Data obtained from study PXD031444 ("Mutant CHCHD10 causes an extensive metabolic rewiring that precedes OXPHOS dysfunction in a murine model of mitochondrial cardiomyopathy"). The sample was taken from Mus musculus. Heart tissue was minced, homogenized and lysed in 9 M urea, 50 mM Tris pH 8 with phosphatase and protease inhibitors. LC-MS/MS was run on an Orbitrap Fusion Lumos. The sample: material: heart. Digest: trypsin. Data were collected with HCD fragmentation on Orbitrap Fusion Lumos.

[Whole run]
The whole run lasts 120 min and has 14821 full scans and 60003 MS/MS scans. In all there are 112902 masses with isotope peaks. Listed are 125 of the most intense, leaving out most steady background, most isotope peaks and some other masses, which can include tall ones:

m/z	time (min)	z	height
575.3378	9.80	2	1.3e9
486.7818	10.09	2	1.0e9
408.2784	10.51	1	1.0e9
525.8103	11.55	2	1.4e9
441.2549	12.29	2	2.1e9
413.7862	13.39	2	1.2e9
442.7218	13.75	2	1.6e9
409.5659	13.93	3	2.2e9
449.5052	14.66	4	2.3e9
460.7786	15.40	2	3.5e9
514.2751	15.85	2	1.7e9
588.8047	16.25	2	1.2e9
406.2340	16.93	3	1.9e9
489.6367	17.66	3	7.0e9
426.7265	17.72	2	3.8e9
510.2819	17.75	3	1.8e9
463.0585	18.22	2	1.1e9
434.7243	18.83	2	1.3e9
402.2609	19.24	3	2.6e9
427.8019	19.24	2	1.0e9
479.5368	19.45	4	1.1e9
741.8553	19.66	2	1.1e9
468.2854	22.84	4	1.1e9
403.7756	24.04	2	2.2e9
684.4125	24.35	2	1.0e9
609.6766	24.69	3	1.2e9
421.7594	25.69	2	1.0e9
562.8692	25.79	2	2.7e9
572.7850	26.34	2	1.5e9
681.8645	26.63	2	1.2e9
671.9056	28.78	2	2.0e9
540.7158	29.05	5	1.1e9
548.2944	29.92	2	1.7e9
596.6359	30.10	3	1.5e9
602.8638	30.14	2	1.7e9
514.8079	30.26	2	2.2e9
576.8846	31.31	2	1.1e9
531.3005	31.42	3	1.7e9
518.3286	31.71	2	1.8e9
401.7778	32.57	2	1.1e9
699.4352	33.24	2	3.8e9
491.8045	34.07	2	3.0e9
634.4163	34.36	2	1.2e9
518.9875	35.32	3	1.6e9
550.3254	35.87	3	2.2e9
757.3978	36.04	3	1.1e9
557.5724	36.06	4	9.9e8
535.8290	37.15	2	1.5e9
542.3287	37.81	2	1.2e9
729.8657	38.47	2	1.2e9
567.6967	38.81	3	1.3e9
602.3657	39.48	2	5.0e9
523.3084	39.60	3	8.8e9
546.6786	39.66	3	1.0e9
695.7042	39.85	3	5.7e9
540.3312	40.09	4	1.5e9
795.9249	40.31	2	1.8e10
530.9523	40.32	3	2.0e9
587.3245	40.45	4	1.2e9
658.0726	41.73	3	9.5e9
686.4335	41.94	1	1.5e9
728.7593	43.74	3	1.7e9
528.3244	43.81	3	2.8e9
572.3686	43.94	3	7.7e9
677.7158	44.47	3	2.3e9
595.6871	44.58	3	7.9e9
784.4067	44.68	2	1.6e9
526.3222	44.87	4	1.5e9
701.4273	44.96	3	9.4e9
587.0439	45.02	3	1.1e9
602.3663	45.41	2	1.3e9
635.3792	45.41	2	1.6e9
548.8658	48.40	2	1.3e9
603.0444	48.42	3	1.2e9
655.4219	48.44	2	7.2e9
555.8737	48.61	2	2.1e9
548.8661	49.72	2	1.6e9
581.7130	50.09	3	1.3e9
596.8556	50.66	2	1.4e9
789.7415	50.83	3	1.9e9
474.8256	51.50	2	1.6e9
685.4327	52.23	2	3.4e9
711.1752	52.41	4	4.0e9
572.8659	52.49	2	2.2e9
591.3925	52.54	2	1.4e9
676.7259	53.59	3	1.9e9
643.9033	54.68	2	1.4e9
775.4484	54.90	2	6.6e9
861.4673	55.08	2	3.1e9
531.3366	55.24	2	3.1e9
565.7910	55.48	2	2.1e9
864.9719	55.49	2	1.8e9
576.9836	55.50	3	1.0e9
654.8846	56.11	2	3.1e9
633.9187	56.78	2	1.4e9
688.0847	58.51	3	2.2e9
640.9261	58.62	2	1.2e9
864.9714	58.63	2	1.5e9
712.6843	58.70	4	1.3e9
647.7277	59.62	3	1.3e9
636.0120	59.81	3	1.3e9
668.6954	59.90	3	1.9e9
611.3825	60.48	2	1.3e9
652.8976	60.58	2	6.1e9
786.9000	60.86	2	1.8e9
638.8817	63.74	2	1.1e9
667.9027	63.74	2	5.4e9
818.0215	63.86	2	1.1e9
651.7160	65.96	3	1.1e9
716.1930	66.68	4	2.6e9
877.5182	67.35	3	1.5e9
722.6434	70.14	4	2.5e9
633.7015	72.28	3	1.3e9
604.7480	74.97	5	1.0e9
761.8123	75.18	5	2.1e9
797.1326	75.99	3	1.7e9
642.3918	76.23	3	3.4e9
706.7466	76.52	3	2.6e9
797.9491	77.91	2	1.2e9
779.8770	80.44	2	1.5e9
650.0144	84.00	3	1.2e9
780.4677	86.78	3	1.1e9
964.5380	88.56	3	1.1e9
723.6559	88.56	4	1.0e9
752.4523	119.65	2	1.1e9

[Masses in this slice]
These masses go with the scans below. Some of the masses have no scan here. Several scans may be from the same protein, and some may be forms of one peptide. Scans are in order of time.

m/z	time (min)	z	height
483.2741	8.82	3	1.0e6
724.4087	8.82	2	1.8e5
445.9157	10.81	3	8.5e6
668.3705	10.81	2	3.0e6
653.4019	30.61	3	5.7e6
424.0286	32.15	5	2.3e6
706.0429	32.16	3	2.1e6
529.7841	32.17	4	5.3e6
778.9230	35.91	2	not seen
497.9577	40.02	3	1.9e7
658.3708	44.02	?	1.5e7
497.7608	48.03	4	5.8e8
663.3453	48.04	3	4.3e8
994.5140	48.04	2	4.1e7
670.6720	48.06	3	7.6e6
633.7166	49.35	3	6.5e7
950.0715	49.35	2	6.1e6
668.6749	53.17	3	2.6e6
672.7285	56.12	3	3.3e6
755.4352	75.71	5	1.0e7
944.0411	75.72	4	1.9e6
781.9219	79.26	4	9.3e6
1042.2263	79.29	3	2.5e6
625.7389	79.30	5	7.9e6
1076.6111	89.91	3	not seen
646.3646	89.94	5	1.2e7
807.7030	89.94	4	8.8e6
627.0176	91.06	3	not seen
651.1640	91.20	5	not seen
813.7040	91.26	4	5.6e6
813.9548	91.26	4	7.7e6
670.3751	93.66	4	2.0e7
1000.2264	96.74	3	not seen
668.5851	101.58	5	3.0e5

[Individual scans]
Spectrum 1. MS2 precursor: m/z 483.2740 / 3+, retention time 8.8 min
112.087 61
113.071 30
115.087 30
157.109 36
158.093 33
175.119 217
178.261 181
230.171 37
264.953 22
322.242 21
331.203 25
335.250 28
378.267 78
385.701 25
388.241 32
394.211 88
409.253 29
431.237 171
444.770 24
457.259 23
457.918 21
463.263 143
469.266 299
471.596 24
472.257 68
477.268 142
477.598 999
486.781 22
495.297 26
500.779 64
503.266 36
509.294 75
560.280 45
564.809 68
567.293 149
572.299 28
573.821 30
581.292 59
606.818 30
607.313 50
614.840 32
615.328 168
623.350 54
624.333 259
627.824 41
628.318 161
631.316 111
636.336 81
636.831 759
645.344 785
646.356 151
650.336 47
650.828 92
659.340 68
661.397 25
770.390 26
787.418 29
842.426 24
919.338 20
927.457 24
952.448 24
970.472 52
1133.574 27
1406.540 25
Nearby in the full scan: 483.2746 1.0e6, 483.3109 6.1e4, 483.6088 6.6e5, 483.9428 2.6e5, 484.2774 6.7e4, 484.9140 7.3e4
Peptide call: (+304.21)-RAERAEQQR
Probability: 99%
Protein: Troponin T, cardiac muscle (Tnnt2, P50752) (or a close relative)
Peak assignments:
477.598  precursor-17(3+)
175.119  y1
431.237  y3
477.268  precursor-18(3+)
631.316  y5
394.211  y6(2+)
509.294  b6(2+)
564.809  b7-17(2+)
500.779  b6-17(2+)
112.087  R-17 immonium
970.472  y8-17
560.280  y4
157.109  y1-18
158.093  y1-17
409.253  b4(2+)
787.418  y6
770.390  y6-17
661.397  b3
385.701  y6-17(2+)
331.203  b3(2+)
444.770  b5(2+)

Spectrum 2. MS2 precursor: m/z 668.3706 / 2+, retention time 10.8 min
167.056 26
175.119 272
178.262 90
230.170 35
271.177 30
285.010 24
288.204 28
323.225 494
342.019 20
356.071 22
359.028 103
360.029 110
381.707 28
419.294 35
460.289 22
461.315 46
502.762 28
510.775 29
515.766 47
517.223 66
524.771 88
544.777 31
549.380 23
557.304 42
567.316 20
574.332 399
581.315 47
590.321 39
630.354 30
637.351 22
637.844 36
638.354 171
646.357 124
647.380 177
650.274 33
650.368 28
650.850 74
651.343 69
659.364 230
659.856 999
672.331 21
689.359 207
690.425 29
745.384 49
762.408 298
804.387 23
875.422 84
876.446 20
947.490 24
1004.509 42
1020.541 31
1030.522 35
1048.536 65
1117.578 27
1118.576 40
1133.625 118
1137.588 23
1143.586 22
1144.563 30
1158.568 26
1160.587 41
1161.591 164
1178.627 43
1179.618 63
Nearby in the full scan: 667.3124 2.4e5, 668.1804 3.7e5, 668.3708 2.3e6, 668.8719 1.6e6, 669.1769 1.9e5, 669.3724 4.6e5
Peptide call: (+304.21)-RADDNATIR
Probability: 99%
Protein: Eukaryotic translation initiation factor 3 subunit G (Eif3g, Q9Z1D1)
Peak assignments:
659.856  precursor-17(2+)
574.332  y5
762.408  b4
175.119  y1
659.364  precursor-18(2+)
689.359  y6
647.380  b3
524.771  b7(2+)
875.422  y8
1048.536  b7
745.384  b4-17
581.315  b8(2+)
515.766  b7-18(2+)
461.315  b1
557.304  y5-17
1030.522  b7-18
1020.541  a7
630.354  b3-17
271.177  y2-17
288.204  y2
381.707  b4(2+)
947.490  b6
804.387  y7
460.289  y4
672.331  y6-17
876.446  b5

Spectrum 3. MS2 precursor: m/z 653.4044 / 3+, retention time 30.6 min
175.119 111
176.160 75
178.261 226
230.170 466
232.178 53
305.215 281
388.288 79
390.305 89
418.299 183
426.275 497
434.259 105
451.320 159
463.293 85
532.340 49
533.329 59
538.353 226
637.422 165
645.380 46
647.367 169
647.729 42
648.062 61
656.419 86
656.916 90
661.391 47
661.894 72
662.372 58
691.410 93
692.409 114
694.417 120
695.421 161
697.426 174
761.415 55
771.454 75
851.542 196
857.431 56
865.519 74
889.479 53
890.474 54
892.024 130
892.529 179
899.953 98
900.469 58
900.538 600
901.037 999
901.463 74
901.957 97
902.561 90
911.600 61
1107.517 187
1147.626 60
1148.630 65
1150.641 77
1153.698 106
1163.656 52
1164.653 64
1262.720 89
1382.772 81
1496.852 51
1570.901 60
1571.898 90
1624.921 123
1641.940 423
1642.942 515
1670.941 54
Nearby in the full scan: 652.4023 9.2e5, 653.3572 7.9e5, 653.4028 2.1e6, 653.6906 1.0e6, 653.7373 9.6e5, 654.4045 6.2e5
Peptide call: (+304.21)-INDNQK(+304.21)VSK(+304.21)
Probability: 90%
Protein: Troponin T, cardiac muscle (Tnnt2, P50752)
Peak assignments:
305.215  cleaved tag
538.353  y2
418.299  b1
647.367  b3
637.422  y3
451.320  y1
656.916  y6(2+)+i
390.305  a1
656.419  y6(2+)
661.894  b6(2+)+i
648.062  precursor-17(3+)+i
761.415  b4
889.479  b5
532.340  b2
661.391  b6(2+)
647.729  precursor-17(3+)

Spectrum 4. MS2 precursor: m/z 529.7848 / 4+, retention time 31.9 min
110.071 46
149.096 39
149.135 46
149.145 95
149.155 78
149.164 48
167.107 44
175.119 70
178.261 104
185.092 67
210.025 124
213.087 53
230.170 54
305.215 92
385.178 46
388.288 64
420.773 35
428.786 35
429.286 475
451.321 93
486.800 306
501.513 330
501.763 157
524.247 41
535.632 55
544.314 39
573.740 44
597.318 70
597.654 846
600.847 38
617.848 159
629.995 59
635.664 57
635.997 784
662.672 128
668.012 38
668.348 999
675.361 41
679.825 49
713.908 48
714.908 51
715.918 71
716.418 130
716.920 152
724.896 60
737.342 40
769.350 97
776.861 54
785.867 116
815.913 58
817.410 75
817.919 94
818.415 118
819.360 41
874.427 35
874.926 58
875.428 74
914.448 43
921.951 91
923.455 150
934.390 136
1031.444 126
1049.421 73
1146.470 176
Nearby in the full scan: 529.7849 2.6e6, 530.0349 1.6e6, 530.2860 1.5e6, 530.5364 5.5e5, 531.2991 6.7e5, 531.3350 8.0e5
Peptide call: IPDGERVDFDDIHRK(+304.21)
Probability: 99%
Protein: Troponin T, cardiac muscle (Tnnt2, P50752)
Peak assignments:
597.654  y12(3+)
635.997  y13(3+)
429.286  y4(2+)
501.513  y14(4+)
486.800  y5(2+)
617.848  y7(2+)
501.763  y14(4+)+i
451.321  y1
305.215  cleaved tag
185.092  int. PD-28
724.896  y9(2+)
535.632  y10(3+)
213.087  int. PD
110.071  H immonium
675.361  y8(2+)
544.314  y6(2+)
420.773  y4-17(2+)

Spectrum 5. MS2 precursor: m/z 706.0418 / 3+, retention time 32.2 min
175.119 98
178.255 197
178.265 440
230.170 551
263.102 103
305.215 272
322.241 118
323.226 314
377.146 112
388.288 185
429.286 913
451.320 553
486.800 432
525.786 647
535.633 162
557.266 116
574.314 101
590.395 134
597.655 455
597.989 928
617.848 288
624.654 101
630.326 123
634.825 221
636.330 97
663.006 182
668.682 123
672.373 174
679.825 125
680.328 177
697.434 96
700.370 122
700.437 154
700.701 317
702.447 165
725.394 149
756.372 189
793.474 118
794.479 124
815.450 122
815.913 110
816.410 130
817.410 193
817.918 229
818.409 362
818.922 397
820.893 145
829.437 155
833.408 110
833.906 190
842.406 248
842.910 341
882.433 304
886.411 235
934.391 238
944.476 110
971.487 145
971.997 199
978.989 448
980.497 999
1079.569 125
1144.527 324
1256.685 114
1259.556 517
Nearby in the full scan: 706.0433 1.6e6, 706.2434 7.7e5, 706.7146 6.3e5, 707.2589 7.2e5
Peptide call: IPDGERVDFDDIHRK(+304.21)
Probability: 45%
Protein: Troponin T, cardiac muscle (Tnnt2, P50752), if the peptide is right
Peak assignments:
597.989  y12(3+)+i
429.286  y4(2+)
451.320  y1
1259.556  b11
597.655  y12(3+)
486.800  y5(2+)
1144.527  b10
882.433  b8
617.848  y7(2+)
305.215  cleaved tag
833.906  b14(2+)+i
590.395  y2-17
700.370  precursor-17(3+)
833.408  b14(2+)

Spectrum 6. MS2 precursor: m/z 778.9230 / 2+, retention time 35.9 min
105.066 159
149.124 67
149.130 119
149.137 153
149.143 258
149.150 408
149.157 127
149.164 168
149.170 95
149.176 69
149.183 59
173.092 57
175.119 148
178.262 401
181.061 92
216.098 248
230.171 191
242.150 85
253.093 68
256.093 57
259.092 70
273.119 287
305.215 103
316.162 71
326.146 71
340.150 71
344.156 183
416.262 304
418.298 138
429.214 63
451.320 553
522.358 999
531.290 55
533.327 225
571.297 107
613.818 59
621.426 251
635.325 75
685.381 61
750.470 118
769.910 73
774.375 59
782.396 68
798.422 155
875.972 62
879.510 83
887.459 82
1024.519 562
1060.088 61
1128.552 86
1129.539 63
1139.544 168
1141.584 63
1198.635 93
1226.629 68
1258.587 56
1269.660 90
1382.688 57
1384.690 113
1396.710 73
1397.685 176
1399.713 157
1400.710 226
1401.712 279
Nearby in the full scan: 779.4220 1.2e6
Peptide call: (+304.21)-IDHLNEDQLR
Probability: 99%
Protein: Troponin T, cardiac muscle (Tnnt2, P50752)
Peak assignments:
1024.519  y8
416.262  y3
533.327  b2
1139.544  y9
175.119  y1
418.298  b1
571.297  b7(2+)
305.215  cleaved tag
879.510  b5-18
887.459  y7
635.325  b8(2+)
769.910  precursor-18(2+)
1141.584  b7
774.375  y6
531.290  y4

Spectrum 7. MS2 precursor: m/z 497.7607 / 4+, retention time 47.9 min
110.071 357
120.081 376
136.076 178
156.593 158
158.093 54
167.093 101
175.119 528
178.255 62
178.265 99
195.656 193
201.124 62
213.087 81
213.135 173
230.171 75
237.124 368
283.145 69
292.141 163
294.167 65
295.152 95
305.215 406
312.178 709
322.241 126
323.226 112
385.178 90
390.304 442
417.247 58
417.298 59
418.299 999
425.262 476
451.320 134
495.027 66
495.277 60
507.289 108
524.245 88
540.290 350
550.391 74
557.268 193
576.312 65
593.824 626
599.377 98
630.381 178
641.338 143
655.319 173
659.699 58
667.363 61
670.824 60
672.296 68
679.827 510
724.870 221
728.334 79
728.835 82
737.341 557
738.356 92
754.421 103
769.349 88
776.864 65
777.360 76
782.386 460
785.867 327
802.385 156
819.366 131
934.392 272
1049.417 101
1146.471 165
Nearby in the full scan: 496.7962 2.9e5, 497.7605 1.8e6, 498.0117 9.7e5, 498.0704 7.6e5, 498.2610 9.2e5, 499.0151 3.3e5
Peptide call: (+304.21)-IPDGERVDFDDIHR
Probability: 99%
Protein: Troponin T, cardiac muscle (Tnnt2, P50752)
Peak assignments:
418.299  b1
312.178  y2
593.824  b8(2+)
737.341  y12(2+)
175.119  y1
679.827  y11(2+)
425.262  y3
782.386  b11(2+)
390.304  a1
305.215  cleaved tag
120.081  F immonium
110.071  H immonium
540.290  y4
785.867  y13(2+)
724.870  b10(2+)
630.381  b3
655.319  y5
213.135  y3(2+)
156.593  y2(2+)
802.385  y6
295.152  y2-17
524.245  y13(3+)
728.835  y12-17(2+)
213.087  int. PD
728.334  y12-18(2+)
777.360  y13-17(2+)
776.864  y13-18(2+)
294.167  y2-18
667.363  b9(2+)
670.824  y11-18(2+)
158.093  y1-17

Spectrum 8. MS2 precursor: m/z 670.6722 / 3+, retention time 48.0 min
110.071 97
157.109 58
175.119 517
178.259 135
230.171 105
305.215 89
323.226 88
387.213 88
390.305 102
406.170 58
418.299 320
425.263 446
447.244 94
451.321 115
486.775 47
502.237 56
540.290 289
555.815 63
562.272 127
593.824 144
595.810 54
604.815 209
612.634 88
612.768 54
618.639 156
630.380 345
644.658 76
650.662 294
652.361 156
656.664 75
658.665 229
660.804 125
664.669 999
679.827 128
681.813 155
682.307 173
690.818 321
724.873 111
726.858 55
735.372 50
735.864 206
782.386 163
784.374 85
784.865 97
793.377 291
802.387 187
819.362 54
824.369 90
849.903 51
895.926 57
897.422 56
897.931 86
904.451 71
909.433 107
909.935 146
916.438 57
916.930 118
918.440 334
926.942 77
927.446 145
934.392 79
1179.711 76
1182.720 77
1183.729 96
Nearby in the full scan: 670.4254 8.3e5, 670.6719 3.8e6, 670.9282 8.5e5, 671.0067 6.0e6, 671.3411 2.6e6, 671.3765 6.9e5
Compared with scan 7, this peptide measures about 21.98 Da heavier. Shared peaks include scan 7's b1, y1, y3, y4, y6 and y11(2+). Shifted by that mass, divided by the ion's charge: that scan's b3 to 652.361, b8(2+) to 604.815, b10(2+) to 735.864, b11(2+) to 793.377.
Peptide call: (+304.21)-IPDGERVDFDDIHR, carrying a sodium ion in place of a proton (+21.982 Da) at an undetermined site
Probability: 90%
Protein: Troponin T, cardiac muscle (Tnnt2, P50752)
Peak assignments:
664.669  precursor-18(3+)
175.119  y1
425.263  y3
918.440  b13(2+)
418.299  b1
793.377  b11(2+)
540.290  y4
604.815  b8(2+)
735.864  b10(2+)
802.387  y6
652.361  b3
909.935  b13-17(2+)
679.827  y11(2+)
390.305  a1
784.865  b11-17(2+)
110.071  H immonium
305.215  cleaved tag
784.374  y6-18
157.109  y1-18
726.858  b10-18(2+)
595.810  b8-18(2+)

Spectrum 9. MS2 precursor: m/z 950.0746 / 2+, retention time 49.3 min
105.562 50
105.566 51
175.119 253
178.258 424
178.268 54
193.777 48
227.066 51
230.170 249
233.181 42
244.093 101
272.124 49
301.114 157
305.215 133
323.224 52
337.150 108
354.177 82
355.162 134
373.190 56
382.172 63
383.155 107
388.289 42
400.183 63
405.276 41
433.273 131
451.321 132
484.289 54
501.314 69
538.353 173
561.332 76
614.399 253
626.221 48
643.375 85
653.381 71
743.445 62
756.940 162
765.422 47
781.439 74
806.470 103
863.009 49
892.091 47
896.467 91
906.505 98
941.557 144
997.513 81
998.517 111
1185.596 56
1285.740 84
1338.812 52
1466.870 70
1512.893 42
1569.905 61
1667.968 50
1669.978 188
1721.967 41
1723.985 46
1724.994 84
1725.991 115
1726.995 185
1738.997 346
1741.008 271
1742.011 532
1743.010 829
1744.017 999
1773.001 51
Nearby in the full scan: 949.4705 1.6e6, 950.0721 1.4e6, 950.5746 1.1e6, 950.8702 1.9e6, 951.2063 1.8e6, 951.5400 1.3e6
Peptide call: (+304.21)-QQK(+304.21)YEINVLR
Probability: 99%
Protein: Troponin T, cardiac muscle (Tnnt2, P50752)
Peak assignments:
614.399  y5
175.119  y1
756.940  b7(2+)
941.557  precursor-17(2+)
305.215  cleaved tag
433.273  b1
806.470  b8(2+)
906.505  y7
643.375  b5(2+)
1285.740  b5
561.332  b2
1466.870  y9
501.314  y4
743.445  y6
484.289  y4-17
1338.812  y8
863.009  b9(2+)
405.276  a1

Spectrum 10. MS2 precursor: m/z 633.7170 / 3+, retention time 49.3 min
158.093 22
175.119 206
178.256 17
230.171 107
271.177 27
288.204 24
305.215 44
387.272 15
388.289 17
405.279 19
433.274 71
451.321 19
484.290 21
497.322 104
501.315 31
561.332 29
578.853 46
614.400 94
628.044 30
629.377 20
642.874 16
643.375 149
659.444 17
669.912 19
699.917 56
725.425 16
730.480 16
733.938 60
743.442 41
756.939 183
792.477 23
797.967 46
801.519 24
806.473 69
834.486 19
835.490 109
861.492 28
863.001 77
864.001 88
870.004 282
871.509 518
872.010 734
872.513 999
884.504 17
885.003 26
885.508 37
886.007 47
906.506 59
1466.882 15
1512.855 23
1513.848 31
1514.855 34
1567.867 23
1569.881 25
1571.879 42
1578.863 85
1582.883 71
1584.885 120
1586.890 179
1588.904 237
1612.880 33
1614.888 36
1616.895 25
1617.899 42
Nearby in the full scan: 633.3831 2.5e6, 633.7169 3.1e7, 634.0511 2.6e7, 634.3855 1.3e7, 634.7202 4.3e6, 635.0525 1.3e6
Same neutral mass as scan 9, in a different charge state and at about the same time. The peaks in common include that scan's b5(2+), b7(2+), b8(2+), y1, y4, y5, y6 and y7.
Peptide call: (+304.21)-QQK(+304.21)YEINVLR
Probability: 99%
Protein: Troponin T, cardiac muscle (Tnnt2, P50752)
Peak assignments:
175.119  y1
756.939  b7(2+)
643.375  b5(2+)
497.322  b3(2+)
614.400  y5
433.274  b1
806.473  b8(2+)
733.938  y9(2+)
906.506  y7
699.917  b6(2+)
797.967  b8-17(2+)
578.853  b4(2+)
305.215  cleaved tag
743.442  y6
501.315  y4
628.044  precursor-17(3+)
561.332  b2
271.177  y2-17
288.204  y2
158.093  y1-17
484.290  y4-17
405.279  a1
669.912  y8(2+)
725.425  y6-18
387.272  y3

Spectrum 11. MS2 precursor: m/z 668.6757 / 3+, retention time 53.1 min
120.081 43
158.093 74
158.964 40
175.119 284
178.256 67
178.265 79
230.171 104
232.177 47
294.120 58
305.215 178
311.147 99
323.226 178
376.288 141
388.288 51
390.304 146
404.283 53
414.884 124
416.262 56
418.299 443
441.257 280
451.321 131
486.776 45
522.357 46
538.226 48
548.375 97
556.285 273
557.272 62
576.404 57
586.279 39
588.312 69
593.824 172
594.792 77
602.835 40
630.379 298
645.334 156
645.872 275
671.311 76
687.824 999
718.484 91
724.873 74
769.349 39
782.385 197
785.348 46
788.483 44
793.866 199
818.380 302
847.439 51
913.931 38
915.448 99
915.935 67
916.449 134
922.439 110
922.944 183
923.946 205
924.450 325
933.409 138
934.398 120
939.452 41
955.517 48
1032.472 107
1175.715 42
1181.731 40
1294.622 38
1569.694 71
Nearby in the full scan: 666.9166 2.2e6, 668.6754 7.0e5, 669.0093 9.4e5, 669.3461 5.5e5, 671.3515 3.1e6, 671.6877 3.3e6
Compared with scan 7, this peptide measures about 15.99 Da heavier. Shared peaks include scan 7's b1, b3, b8(2+), b10(2+), b11(2+) and y1. Shifted by that mass, divided by the ion's charge: that scan's y3 to 441.257, y4 to 556.285, y5 to 671.311, y6 to 818.380, y11(2+) to 687.824.
Peptide call: (+304.21)-IPDGERVDFDDIH(+15.99)R
Probability: 75%
Protein: Troponin T, cardiac muscle (Tnnt2, P50752), if the peptide is right
Peak assignments:
687.824  y11(2+)
418.299  b1
818.380  y6
630.379  b3
175.119  y1
441.257  y3
556.285  y4
793.866  y13(2+)
782.385  b11(2+)
305.215  cleaved tag
593.824  b8(2+)
390.304  a1
933.409  y7
1032.472  y8
311.147  y2-17
915.448  b13(2+)
594.792  y9(2+)
671.311  y5
158.093  y1-17
724.873  b10(2+)
1569.694  y13-17
955.517  b6-17
785.348  y13-17(2+)
486.776  b6(2+)
120.081  F immonium
586.279  y9-17(2+)

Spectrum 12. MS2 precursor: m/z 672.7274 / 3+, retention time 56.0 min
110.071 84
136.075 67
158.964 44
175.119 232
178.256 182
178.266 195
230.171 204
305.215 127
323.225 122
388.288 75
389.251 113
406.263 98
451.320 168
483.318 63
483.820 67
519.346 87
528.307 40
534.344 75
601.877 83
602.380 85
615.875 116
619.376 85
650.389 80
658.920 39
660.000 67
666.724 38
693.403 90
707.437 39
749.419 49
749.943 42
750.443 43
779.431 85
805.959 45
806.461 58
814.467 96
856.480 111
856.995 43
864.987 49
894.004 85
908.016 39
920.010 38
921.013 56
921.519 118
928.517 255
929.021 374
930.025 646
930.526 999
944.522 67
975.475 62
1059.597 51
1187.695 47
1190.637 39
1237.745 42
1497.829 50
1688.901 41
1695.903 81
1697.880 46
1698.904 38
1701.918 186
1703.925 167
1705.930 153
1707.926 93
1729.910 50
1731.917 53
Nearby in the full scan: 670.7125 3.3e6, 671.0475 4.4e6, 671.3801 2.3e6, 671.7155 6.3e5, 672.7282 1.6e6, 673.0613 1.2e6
Peptide call: (+304.21)-TLMESSK(+304.21)LETIR
Probability: 99%
Protein: Coiled-coil domain-containing protein 90B, mitochondrial (Ccdc90b, Q8C3X2)
Peak assignments:
175.119  y1
305.215  cleaved tag
389.251  y3
856.480  b10-17(2+)
406.263  b1
814.467  b9(2+)
693.403  b7(2+)
519.346  b2
779.431  b4
619.376  y8(2+)
650.389  b3
806.461  y11(2+)+i
1497.829  y10
864.987  b10(2+)
749.419  y10(2+)
805.959  y11(2+)
750.443  b8(2+)+i
749.943  b8(2+)
1237.745  y8
666.724  precursor-18(3+)

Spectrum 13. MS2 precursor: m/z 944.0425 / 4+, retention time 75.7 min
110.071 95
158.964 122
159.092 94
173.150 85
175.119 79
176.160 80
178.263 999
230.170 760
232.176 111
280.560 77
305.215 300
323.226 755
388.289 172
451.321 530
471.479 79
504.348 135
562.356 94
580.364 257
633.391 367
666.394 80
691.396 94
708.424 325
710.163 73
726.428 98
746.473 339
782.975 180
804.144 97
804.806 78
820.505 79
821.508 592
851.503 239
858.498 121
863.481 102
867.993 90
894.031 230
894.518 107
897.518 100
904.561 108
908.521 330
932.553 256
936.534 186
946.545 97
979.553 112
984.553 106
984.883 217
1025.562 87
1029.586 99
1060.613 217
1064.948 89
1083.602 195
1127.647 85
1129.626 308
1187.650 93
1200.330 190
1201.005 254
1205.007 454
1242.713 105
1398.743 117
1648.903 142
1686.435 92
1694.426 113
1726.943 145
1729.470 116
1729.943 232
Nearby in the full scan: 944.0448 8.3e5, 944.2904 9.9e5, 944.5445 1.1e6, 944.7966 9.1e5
Peptide call: (+304.21)-AK(+304.21)ELWQSIHNLEAEK(+304.21)FDLQEK(+304.21)
Probability: 99%
Protein: Troponin T, cardiac muscle (Tnnt2, P50752)
Peak assignments:
821.508  y4
451.321  y1
633.391  int. AEK(+304.21)
908.521  b10(2+)
708.424  y3
1129.626  b14(2+)
305.215  cleaved tag
580.364  y2
851.503  b9(2+)
984.883  b17(3+)
1083.602  y6
936.534  y5
782.975  b8(2+)
858.498  y9(2+)
979.553  y11(2+)
897.518  b15(3+)
1029.586  b12(2+)
726.428  b7(2+)
946.545  b16(3+)
110.071  H immonium
562.356  y2-18
159.092  W immonium
691.396  y12(3+)

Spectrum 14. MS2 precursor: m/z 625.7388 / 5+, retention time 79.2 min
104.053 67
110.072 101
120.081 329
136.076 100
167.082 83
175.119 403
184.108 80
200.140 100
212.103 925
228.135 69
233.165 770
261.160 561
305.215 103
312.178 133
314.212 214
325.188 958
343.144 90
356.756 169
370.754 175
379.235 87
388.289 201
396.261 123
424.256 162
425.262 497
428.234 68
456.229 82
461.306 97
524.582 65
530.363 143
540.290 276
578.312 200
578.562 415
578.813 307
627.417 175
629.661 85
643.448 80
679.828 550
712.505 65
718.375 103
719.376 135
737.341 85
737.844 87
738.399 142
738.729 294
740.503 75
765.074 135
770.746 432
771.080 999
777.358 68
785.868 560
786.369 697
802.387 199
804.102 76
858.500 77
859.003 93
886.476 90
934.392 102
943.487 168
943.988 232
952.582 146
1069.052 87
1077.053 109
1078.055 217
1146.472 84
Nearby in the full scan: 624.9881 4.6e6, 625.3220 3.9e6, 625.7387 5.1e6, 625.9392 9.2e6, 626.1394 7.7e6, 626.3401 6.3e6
Against scan 7, the neutral mass is about 1136.64 Da heavier. Recurring here: that scan's y1, y2, y3, y4, y6, y11(2+), y12(2+) and y13(2+).
Peptide call: LFMPNLVPPK(+304.21)IPDGERVDFDDIHR
Probability: 90%
Protein: Troponin T, cardiac muscle (Tnnt2, P50752)
Peak assignments:
771.080  y17(3+)+i
325.188  int. PNL
233.165  a2
786.369  y13(2+)+i
261.160  b2
785.868  y13(2+)
679.828  y11(2+)
425.262  y3
770.746  y17(3+)
175.119  y1
120.081  F immonium
738.729  y16(3+)+i
540.290  y4
802.387  y6
627.417  int. PPK(+304.21)
424.256  int. PNLV
952.582  int. PPK(+304.21)IPD
738.399  y16(3+)
312.178  y2
305.215  cleaved tag
110.072  H immonium
343.144  int. MPN
737.844  y12(2+)+i
737.341  y12(2+)
456.229  int. MPNL
643.448  int. PK(+304.21)I
740.503  int. PPK(+304.21)I
777.358  y13-17(2+)
104.053  M immonium

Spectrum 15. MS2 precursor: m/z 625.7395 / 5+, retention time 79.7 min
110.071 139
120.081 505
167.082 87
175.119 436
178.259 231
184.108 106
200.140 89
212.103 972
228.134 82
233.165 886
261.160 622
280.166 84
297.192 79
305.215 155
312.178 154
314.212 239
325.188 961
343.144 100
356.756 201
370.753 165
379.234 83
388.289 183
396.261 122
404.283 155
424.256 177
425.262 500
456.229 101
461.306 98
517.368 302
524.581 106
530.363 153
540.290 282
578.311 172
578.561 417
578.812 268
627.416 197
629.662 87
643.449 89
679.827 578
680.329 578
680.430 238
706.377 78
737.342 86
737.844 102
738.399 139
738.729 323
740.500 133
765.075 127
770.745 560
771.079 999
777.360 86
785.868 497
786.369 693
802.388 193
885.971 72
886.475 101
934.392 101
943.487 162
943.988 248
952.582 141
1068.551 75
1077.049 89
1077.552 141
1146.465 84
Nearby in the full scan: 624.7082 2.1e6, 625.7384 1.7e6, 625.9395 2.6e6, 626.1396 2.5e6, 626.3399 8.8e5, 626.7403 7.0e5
The same precursor as scan 14. Recurring here: that scan's y3, y4, y6, y11(2+), y12(2+), y13(2+), y16(3+) and y17(3+).
Peptide call: LFMPNLVPPK(+304.21)IPDGERVDFDDIHR
Probability: 90%
Protein: Troponin T, cardiac muscle (Tnnt2, P50752)
Peak assignments:
771.079  y17(3+)+i
325.188  int. PNL
233.165  a2
786.369  y13(2+)+i
261.160  b2
679.827  y11(2+)
680.329  y11(2+)+i
770.745  y17(3+)
120.081  F immonium
425.262  y3
785.868  y13(2+)
175.119  y1
738.729  y16(3+)+i
540.290  y4
627.416  int. PPK(+304.21)
802.388  y6
424.256  int. PNLV
305.215  cleaved tag
312.178  y2
952.582  int. PPK(+304.21)IPD
110.071  H immonium
738.399  y16(3+)
740.500  int. PPK(+304.21)I
737.844  y12(2+)+i
456.229  int. MPNL
343.144  int. MPN
643.449  int. PK(+304.21)I
777.360  y13-17(2+)
737.342  y12(2+)

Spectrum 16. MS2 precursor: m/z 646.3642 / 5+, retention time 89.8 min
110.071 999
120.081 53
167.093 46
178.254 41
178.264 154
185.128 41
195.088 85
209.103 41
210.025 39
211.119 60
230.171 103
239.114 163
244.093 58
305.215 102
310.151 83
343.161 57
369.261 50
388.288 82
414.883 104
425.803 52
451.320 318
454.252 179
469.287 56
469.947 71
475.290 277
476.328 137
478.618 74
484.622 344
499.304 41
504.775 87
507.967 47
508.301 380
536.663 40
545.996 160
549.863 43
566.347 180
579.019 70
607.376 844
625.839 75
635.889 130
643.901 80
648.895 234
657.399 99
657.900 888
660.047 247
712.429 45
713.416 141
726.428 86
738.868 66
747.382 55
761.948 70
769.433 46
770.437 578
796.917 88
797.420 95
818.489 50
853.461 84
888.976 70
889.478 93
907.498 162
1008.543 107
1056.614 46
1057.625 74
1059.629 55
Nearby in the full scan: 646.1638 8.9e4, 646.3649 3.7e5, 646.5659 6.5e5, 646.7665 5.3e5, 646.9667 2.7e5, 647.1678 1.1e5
Peptide call: (+304.21)-K(+304.21)LTFDTHALVQDLETHGFDK(+304.21)
Probability: 99%
Protein: Coiled-coil domain-containing protein 90B, mitochondrial (Ccdc90b, Q8C3X2)
Peak assignments:
110.071  H immonium
657.900  b6(2+)
607.376  b5(2+)
770.437  y4
508.301  b8(3+)
484.622  b7(3+)
451.320  y1
660.047  b12(3+)
648.895  b6-18(2+)
566.347  y2
454.252  y5(2+)
239.114  int. TH
907.498  y5
545.996  b9(3+)
713.416  y3
476.328  b3(2+)
1008.543  y6
305.215  cleaved tag
797.420  y11(2+)+i
889.478  y5-18
796.917  y11(2+)
504.775  y6(2+)
726.428  b7(2+)
195.088  int. HG
853.461  y12(2+)
310.151  int. THA
625.839  y8(2+)
579.019  b10(3+)
761.948  b8(2+)
888.976  y13(2+)
738.868  y10-17(2+)
211.119  int. TH-28
244.093  int. QD
343.161  int. VQD
747.382  y10(2+)
120.081  F immonium
425.803  b2(2+)
369.261  b1(2+)
818.489  b9(2+)
167.093  int. HG-28
549.863  b4(2+)
185.128  int. AL
209.103  int. HA

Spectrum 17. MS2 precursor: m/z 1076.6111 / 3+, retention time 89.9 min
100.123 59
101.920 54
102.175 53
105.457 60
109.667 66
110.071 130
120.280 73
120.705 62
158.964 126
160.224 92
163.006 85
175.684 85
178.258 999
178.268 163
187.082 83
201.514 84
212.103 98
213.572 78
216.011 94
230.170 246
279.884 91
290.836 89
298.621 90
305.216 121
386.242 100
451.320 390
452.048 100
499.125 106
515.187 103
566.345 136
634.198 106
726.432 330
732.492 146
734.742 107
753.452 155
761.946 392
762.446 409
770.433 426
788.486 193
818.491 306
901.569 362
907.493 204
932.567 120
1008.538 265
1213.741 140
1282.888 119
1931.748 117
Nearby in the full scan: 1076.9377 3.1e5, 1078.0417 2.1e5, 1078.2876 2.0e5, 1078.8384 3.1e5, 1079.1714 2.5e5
Same neutral mass as scan 16, in a different charge state and at about the same time. The peaks in common include that scan's b7(2+), b8(2+), b9(2+), y1, y2, y4, y5 and y6.
Peptide call: (+304.21)-K(+304.21)LTFDTHALVQDLETHGFDK(+304.21)
Probability: 90%
Protein: Coiled-coil domain-containing protein 90B, mitochondrial (Ccdc90b, Q8C3X2)
Peak assignments:
770.433  y4
762.446  b8(2+)+i
761.946  b8(2+)
451.320  y1
726.432  b7(2+)
818.491  b9(2+)
1008.538  y6
907.493  y5
1213.741  b5
566.345  y2
110.071  H immonium
305.216  cleaved tag

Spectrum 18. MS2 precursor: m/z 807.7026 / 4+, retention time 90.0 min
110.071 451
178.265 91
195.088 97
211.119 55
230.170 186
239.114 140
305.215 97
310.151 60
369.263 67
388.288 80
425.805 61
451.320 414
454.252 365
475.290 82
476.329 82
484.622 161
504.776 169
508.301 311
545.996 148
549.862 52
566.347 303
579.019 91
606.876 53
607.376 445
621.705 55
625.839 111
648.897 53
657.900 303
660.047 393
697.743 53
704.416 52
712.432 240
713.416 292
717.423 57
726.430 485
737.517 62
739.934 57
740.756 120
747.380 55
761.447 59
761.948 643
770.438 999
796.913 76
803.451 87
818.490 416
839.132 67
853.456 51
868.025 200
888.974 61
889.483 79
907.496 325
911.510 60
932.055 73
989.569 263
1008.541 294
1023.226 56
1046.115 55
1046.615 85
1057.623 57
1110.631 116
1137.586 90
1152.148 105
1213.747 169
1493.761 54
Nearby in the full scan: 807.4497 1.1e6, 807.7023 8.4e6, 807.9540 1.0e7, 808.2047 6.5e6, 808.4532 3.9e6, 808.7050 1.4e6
The same neutral mass as scan 16, in a different charge state and at about the same time. Recurring here: that scan's y5(2+), y6, y6(2+), y8(2+), y10(2+), y11(2+), y12(2+) and y13(2+).
Peptide call: (+304.21)-K(+304.21)LTFDTHALVQDLETHGFDK(+304.21)
Probability: 99%
Protein: Coiled-coil domain-containing protein 90B, mitochondrial (Ccdc90b, Q8C3X2)
Peak assignments:
770.438  y4
761.948  b8(2+)
726.430  b7(2+)
110.071  H immonium
607.376  b5(2+)
818.490  b9(2+)
451.320  y1
660.047  b12(3+)
454.252  y5(2+)
907.496  y5
508.301  b8(3+)
566.347  y2
657.900  b6(2+)
1008.541  y6
713.416  y3
989.569  b12(2+)
868.025  b10(2+)
1213.747  b5
504.776  y6(2+)
484.622  b7(3+)
545.996  b9(3+)
239.114  int. TH
740.756  b14(3+)
1110.631  b14(2+)
625.839  y8(2+)
1152.148  b15-18(2+)
305.215  cleaved tag
195.088  int. HG
579.019  b10(3+)
1137.586  y7
803.451  precursor-17(4+)
1046.615  b13(2+)+i
476.329  b3(2+)
889.483  y5-18
796.913  y11(2+)
932.055  b11(2+)
369.263  b1(2+)
839.132  b17(3+)
737.517  b1
888.974  y13(2+)
425.805  b2(2+)
310.151  int. THA
717.423  b7-18(2+)
747.380  y10(2+)
1046.115  b13(2+)
621.705  b11(3+)
211.119  int. TH-28
1493.761  y10
648.897  b6-18(2+)
697.743  b13(3+)
549.862  b4(2+)
853.456  y12(2+)

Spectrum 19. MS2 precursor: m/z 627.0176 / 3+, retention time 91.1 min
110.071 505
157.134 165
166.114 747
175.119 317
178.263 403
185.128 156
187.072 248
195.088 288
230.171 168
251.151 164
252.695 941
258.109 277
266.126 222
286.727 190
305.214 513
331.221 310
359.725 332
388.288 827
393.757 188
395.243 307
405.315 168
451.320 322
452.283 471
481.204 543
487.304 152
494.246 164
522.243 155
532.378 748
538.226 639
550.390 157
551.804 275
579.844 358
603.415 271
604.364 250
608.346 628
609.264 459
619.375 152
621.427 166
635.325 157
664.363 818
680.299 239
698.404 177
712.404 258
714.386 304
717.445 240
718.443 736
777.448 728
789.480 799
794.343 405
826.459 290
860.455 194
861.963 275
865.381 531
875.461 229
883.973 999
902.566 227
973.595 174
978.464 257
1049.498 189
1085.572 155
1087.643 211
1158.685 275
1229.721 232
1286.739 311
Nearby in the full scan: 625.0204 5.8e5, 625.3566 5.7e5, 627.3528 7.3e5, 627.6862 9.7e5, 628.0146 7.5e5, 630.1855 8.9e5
Peptide call: (+304.21)-FPDLPFVALEDRR
Probability: 90%
Protein: 5'(3')-deoxyribonucleotidase, mitochondrial (Nt5m, Q8VCE6)
Peak assignments:
664.363  b3
166.114  y2(2+)
777.448  b4
608.346  y10(2+)
305.214  cleaved tag
452.283  b1
175.119  y1
1286.739  b9-18
331.221  y2
714.386  y12(2+)
551.804  y9(2+)
1085.572  y9-17

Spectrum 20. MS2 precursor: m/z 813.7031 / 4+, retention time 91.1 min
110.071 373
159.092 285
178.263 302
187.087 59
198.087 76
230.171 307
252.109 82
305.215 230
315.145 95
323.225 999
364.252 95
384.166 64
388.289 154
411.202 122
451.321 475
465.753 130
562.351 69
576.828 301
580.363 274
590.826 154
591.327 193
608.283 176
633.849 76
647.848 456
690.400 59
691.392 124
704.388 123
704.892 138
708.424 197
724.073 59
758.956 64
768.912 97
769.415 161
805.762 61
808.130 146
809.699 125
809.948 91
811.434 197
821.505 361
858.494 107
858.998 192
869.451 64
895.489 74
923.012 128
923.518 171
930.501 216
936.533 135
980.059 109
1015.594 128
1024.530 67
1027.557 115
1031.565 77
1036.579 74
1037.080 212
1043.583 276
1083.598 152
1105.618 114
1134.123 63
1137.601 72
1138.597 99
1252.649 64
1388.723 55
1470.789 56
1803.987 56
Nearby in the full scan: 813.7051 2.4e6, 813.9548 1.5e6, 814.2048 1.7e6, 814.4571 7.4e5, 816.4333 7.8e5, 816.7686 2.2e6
Peptide call: (+304.21)-ELWQS(-18.01)IHNLEAEK(+304.21)FDLQEK(+304.21)
Probability: 45%
Competing matches: (+304.21)-E(-18.01)LWQSIHNLEAEK(+304.21)FDLQEK(+304.21) (confidence 40%)
The site of the modification is ambiguous.
Protein: Troponin T, cardiac muscle (Tnnt2, P50752)
Peak assignments, taking the likeliest candidate:
451.321  y1
647.848  b8(2+)
110.071  H immonium
821.505  y4
159.092  W immonium
1043.583  b6
580.363  y2
305.215  cleaved tag
930.501  b5
708.424  y3
591.327  b7(2+)+i
858.998  y9(2+)+i
923.518  y10(2+)+i
769.415  b10(2+)+i
590.826  b7(2+)
1083.598  y6
704.892  b9(2+)+i
936.533  y5
923.012  y10(2+)
1015.594  a6
691.392  y12(3+)
704.388  b9(2+)
858.494  y9(2+)
768.912  b10(2+)
315.145  int. WQ
252.109  int. HN
198.087  int. QS(-18.01)
1036.579  y12(2+)
562.351  y2-18
384.166  int. WQS(-18.01)

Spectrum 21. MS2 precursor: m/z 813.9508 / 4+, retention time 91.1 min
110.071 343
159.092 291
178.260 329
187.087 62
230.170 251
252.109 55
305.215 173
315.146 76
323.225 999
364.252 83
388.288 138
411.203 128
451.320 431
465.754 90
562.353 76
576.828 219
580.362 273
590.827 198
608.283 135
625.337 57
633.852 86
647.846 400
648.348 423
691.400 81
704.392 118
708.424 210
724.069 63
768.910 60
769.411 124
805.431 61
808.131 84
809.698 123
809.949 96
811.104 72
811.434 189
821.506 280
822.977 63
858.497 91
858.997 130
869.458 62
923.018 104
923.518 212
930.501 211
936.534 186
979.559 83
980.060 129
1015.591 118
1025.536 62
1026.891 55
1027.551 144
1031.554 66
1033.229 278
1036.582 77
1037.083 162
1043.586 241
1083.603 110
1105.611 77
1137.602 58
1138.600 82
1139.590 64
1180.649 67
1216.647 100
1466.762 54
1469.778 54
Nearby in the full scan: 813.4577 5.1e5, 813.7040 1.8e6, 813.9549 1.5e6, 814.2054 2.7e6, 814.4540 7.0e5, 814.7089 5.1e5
Against scan 13, the neutral mass is about 520.37 Da lighter. Shared peaks include scan 13's y1, y2, y3, y4, y5, y6, y9(2+) and y11(2+). Moved by the same mass, divided by the ion's charge: that scan's b10(2+) to 648.348 (b8(2+) here), b12(2+) to 769.411 (b10(2+) here), b15(3+) to 724.069 (b13(3+) here), b17(3+) to 811.434 (b15(3+) here).
Peptide call: (+304.21)-ELWQSIHN(-17.03)LEAEK(+304.21)FDLQEK(+304.21)
Probability: 70%
Protein: Troponin T, cardiac muscle (Tnnt2, P50752), if the peptide is right
Peak assignments:
451.320  y1
648.348  b8(2+)
110.071  H immonium
159.092  W immonium
821.506  y4
580.362  y2
1043.586  b6-18
923.518  y10(2+)+i
930.501  b5-18
708.424  y3
590.827  b7-18(2+)
811.434  b15(3+)
936.534  y5
305.215  cleaved tag
858.997  y9(2+)+i
980.060  y11(2+)+i
769.411  b10(2+)
809.698  precursor-17(4+)
1083.603  y6
923.018  y10(2+)
1216.647  b15(2+)
809.949  precursor-17(4+)+i
858.497  y9(2+)
979.559  y11(2+)
691.400  y3-17
562.353  y2-18
315.146  int. WQ
1180.649  b7-18
822.977  y8(2+)
724.069  b13(3+)

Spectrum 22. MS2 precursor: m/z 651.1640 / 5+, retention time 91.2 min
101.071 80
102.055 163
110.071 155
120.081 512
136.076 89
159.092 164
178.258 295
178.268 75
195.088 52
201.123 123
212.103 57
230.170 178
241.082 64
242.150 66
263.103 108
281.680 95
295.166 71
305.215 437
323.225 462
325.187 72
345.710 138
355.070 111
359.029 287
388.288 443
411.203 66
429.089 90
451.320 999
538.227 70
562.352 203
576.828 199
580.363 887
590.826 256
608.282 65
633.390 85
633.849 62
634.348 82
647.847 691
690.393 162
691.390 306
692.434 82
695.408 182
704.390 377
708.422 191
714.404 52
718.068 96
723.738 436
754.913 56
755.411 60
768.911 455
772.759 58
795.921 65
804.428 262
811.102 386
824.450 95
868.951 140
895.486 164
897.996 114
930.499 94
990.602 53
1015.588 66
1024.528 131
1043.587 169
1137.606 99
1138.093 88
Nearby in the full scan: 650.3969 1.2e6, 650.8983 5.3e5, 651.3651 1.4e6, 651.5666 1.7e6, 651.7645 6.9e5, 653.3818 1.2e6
Peptide call: (+304.21)-ELWQS(-18.01)IHNLEAEK(+304.21)FDLQEK(+304.21)
Probability: 45%
Competing matches: (+304.21)-E(-18.01)LWQSIHNLEAEK(+304.21)FDLQEK(+304.21) (confidence 40%)
The site of the modification is ambiguous.
Protein: Troponin T, cardiac muscle (Tnnt2, P50752)
Peak assignments, taking the likeliest candidate:
451.320  y1
580.363  y2
647.847  b8(2+)
120.081  F immonium
768.911  b10(2+)
305.215  cleaved tag
723.738  b13(3+)
811.102  b15(3+)
704.390  b9(2+)
691.390  y12(3+)
804.428  b11(2+)
590.826  b7(2+)
562.352  y2-18
708.422  y3
695.408  int. K(+304.21)FD
1043.587  b6
159.092  W immonium
102.055  E immonium
110.071  H immonium
868.951  b12(2+)
345.710  y3-18(2+)
263.103  int. FD
824.450  int. EK(+304.21)FD
281.680  y2-18(2+)
930.499  b5
633.390  int. AEK(+304.21)
101.071  Q immonium
242.150  int. LQ
1015.588  a6
795.921  b11-17(2+)
772.759  b14(3+)

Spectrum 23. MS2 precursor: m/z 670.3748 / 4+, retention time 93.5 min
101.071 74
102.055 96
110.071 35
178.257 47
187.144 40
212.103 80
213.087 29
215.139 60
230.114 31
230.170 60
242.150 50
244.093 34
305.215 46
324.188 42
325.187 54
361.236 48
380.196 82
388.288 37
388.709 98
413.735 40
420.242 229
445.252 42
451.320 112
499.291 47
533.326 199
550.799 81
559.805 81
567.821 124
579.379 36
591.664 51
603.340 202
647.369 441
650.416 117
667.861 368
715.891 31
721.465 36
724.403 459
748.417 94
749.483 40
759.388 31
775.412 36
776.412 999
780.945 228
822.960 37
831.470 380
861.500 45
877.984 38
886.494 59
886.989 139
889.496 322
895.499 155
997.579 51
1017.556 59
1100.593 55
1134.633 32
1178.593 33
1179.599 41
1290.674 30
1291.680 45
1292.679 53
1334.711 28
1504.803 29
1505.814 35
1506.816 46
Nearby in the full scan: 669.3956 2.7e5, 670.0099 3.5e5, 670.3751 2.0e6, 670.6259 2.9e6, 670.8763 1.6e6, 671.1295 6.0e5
Peptide call: (+304.21)-DLNELQTLIEAHFENRK(+304.21)
Probability: 99%
Protein: Troponin T, cardiac muscle (Tnnt2, P50752)
Peak assignments:
776.412  b4
724.403  y9(2+)
647.369  b3
831.470  y11(2+)
667.861  y8(2+)
889.496  b5
420.242  b1
780.945  y10(2+)
603.340  y7(2+)
533.326  b2
895.499  y12(2+)
886.989  y12-17(2+)
567.821  y6(2+)
451.320  y1
102.055  E immonium
748.417  a4
212.103  int. QT-18
101.071  Q immonium
215.139  int. TL
886.494  y12-18(2+)
1017.556  b6
1100.593  b7-18
997.579  y5
242.150  int. LQ
361.236  y3(2+)
499.291  y5(2+)
305.215  cleaved tag
861.500  a5
187.144  int. TL-28
822.960  y11-17(2+)
721.465  y3
110.071  H immonium
244.093  int. NE
1134.633  y6
230.114  int. QT
715.891  y9-17(2+)
759.388  b4-17
1334.711  y8

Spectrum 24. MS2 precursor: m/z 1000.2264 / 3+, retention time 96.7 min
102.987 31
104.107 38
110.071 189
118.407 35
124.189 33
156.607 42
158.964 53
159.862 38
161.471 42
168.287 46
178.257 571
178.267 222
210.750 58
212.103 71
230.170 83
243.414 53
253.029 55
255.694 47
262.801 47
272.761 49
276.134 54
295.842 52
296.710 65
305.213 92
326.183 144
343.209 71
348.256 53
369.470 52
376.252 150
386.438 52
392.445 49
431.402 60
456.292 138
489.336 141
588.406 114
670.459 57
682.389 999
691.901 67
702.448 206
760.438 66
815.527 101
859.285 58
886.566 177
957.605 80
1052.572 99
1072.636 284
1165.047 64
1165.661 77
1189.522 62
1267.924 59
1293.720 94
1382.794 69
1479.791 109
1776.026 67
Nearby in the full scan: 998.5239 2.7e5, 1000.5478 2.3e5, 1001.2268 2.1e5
Peptide call: (+304.21)-ALVNLAADPNVHWQLLAADPELPAR
Probability: 90%
Protein: Protein HGH1 homolog (Hgh1, Q8C3I8)
Peak assignments:
682.389  y6
1072.636  b8
702.448  b4
110.071  H immonium
886.566  b6
376.252  b1
326.183  y3-17
489.336  b2
456.292  y4
588.406  b3
1479.791  y13
815.527  b5
1052.572  y10
1293.720  y12
305.213  cleaved tag
957.605  b7
1165.661  y11
212.103  int. PN
343.209  y3
1382.794  b11
760.438  b12(2+)
348.256  a1

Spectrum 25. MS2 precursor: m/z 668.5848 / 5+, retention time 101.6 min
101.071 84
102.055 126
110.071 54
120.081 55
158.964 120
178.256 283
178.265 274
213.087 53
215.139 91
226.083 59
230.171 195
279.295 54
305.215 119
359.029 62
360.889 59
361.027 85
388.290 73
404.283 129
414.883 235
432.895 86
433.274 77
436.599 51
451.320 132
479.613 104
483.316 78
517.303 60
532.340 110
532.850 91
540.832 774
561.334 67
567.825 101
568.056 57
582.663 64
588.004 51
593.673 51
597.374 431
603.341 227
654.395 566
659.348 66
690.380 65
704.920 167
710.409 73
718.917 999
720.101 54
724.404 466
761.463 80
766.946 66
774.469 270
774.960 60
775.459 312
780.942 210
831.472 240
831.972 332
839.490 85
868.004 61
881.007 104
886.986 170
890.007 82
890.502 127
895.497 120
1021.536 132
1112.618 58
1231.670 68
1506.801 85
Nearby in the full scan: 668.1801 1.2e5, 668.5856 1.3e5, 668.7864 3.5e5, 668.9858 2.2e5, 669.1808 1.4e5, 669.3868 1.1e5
Relative to scan 23, the neutral mass is about 660.42 Da heavier. The peaks in common include that scan's y1, y6(2+), y7(2+), y9(2+), y10(2+), y11(2+) and y12(2+).
Peptide call: (+304.21)-VEK(+304.21)DLNELQTLIEAHFENRK(+304.21)
Probability: 99%
Protein: Troponin T, cardiac muscle (Tnnt2, P50752)
Peak assignments:
718.917  b7(2+)
540.832  b4(2+)
654.395  b6(2+)
724.404  y9(2+)
597.374  b5(2+)
831.972  y11(2+)+i
775.459  b8(2+)
831.472  y11(2+)
603.341  y7(2+)
780.942  y10(2+)
886.986  y12-17(2+)
451.320  y1
404.283  b1
890.502  b10(2+)+i
102.055  E immonium
895.497  y12(2+)
305.215  cleaved tag
881.007  b10-18(2+)
567.825  y6(2+)
215.139  int. TL
839.490  b9(2+)
101.071  Q immonium
890.007  b10(2+)
483.316  b3(2+)
710.409  b7-17(2+)
659.348  y8-17(2+)
766.946  b8-17(2+)
120.081  F immonium
110.071  H immonium

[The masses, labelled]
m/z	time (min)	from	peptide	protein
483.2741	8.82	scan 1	(+304.21)-RAERAEQQR	Tnnt2 (or a close relative)
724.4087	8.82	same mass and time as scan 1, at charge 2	(+304.21)-RAERAEQQR	Tnnt2 (or a close relative)
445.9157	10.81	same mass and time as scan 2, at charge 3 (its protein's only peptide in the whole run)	(+304.21)-RADDNATIR	Eif3g (rests on one peptide)
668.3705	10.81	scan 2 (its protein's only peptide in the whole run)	(+304.21)-RADDNATIR	Eif3g (rests on one peptide)
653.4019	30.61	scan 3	(+304.21)-INDNQK(+304.21)VSK(+304.21)	Tnnt2
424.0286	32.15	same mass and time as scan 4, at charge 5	IPDGERVDFDDIHRK(+304.21)	Tnnt2
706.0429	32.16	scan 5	IPDGERVDFDDIHRK(+304.21) (only a guess)	Tnnt2, if the peptide is right
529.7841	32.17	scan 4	IPDGERVDFDDIHRK(+304.21)	Tnnt2
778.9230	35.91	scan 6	(+304.21)-IDHLNEDQLR	Tnnt2
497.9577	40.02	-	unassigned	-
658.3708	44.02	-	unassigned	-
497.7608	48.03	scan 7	(+304.21)-IPDGERVDFDDIHR	Tnnt2
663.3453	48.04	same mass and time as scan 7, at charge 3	(+304.21)-IPDGERVDFDDIHR	Tnnt2
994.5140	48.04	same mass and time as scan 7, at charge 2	(+304.21)-IPDGERVDFDDIHR	Tnnt2
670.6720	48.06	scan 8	(+304.21)-IPDGERVDFDDIHR plus a sodium ion in place of a proton (+21.982 Da), site not determined	Tnnt2
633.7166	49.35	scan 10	(+304.21)-QQK(+304.21)YEINVLR	Tnnt2
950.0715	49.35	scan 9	(+304.21)-QQK(+304.21)YEINVLR	Tnnt2
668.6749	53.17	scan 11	(+304.21)-IPDGERVDFDDIH(+15.99)R (uncertain)	Tnnt2, if the peptide is right
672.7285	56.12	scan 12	(+304.21)-TLMESSK(+304.21)LETIR	Ccdc90b
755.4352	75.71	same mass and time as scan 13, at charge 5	(+304.21)-AK(+304.21)ELWQSIHNLEAEK(+304.21)FDLQEK(+304.21)	Tnnt2
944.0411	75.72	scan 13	(+304.21)-AK(+304.21)ELWQSIHNLEAEK(+304.21)FDLQEK(+304.21)	Tnnt2
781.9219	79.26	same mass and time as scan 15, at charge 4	LFMPNLVPPK(+304.21)IPDGERVDFDDIHR	Tnnt2
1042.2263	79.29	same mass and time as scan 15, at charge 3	LFMPNLVPPK(+304.21)IPDGERVDFDDIHR	Tnnt2
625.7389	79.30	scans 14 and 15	LFMPNLVPPK(+304.21)IPDGERVDFDDIHR	Tnnt2
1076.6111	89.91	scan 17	(+304.21)-K(+304.21)LTFDTHALVQDLETHGFDK(+304.21)	Ccdc90b
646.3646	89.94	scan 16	(+304.21)-K(+304.21)LTFDTHALVQDLETHGFDK(+304.21)	Ccdc90b
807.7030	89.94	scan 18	(+304.21)-K(+304.21)LTFDTHALVQDLETHGFDK(+304.21)	Ccdc90b
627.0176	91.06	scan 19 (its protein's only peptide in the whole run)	(+304.21)-FPDLPFVALEDRR	Nt5m (rests on one peptide)
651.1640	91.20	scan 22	(+304.21)-ELWQS(-18.01)IHNLEAEK(+304.21)FDLQEK(+304.21) (site uncertain)	Tnnt2
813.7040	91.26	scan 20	(+304.21)-ELWQS(-18.01)IHNLEAEK(+304.21)FDLQEK(+304.21) (site uncertain)	Tnnt2
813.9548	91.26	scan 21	(+304.21)-ELWQSIHN(-17.03)LEAEK(+304.21)FDLQEK(+304.21) (uncertain)	Tnnt2, if the peptide is right
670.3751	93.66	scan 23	(+304.21)-DLNELQTLIEAHFENRK(+304.21)	Tnnt2
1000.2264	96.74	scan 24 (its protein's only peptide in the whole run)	(+304.21)-ALVNLAADPNVHWQLLAADPELPAR	Hgh1 (rests on one peptide)
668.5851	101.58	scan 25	(+304.21)-VEK(+304.21)DLNELQTLIEAHFENRK(+304.21)	Tnnt2

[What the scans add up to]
- Scans 1, 3, 4, 6, 7, 8, 9, 10, 13, 14, 15, 20, 22, 23 and 25: 11 peptides of Troponin T, cardiac muscle (Tnnt2, P50752). These scans cover residues 82-106, 108-127, 144-152, 234-243, 246-266, 269-278 and 281-289 of its 301 residues. 1 of the peptides could also come from a close relative. Scans 5, 11 and 21 may belong here too.
- Scans 12, 16, 17 and 18: 2 peptides of Coiled-coil domain-containing protein 90B, mitochondrial (Ccdc90b, Q8C3X2). These scans cover residues 58-77 and 222-233 of its 256 residues.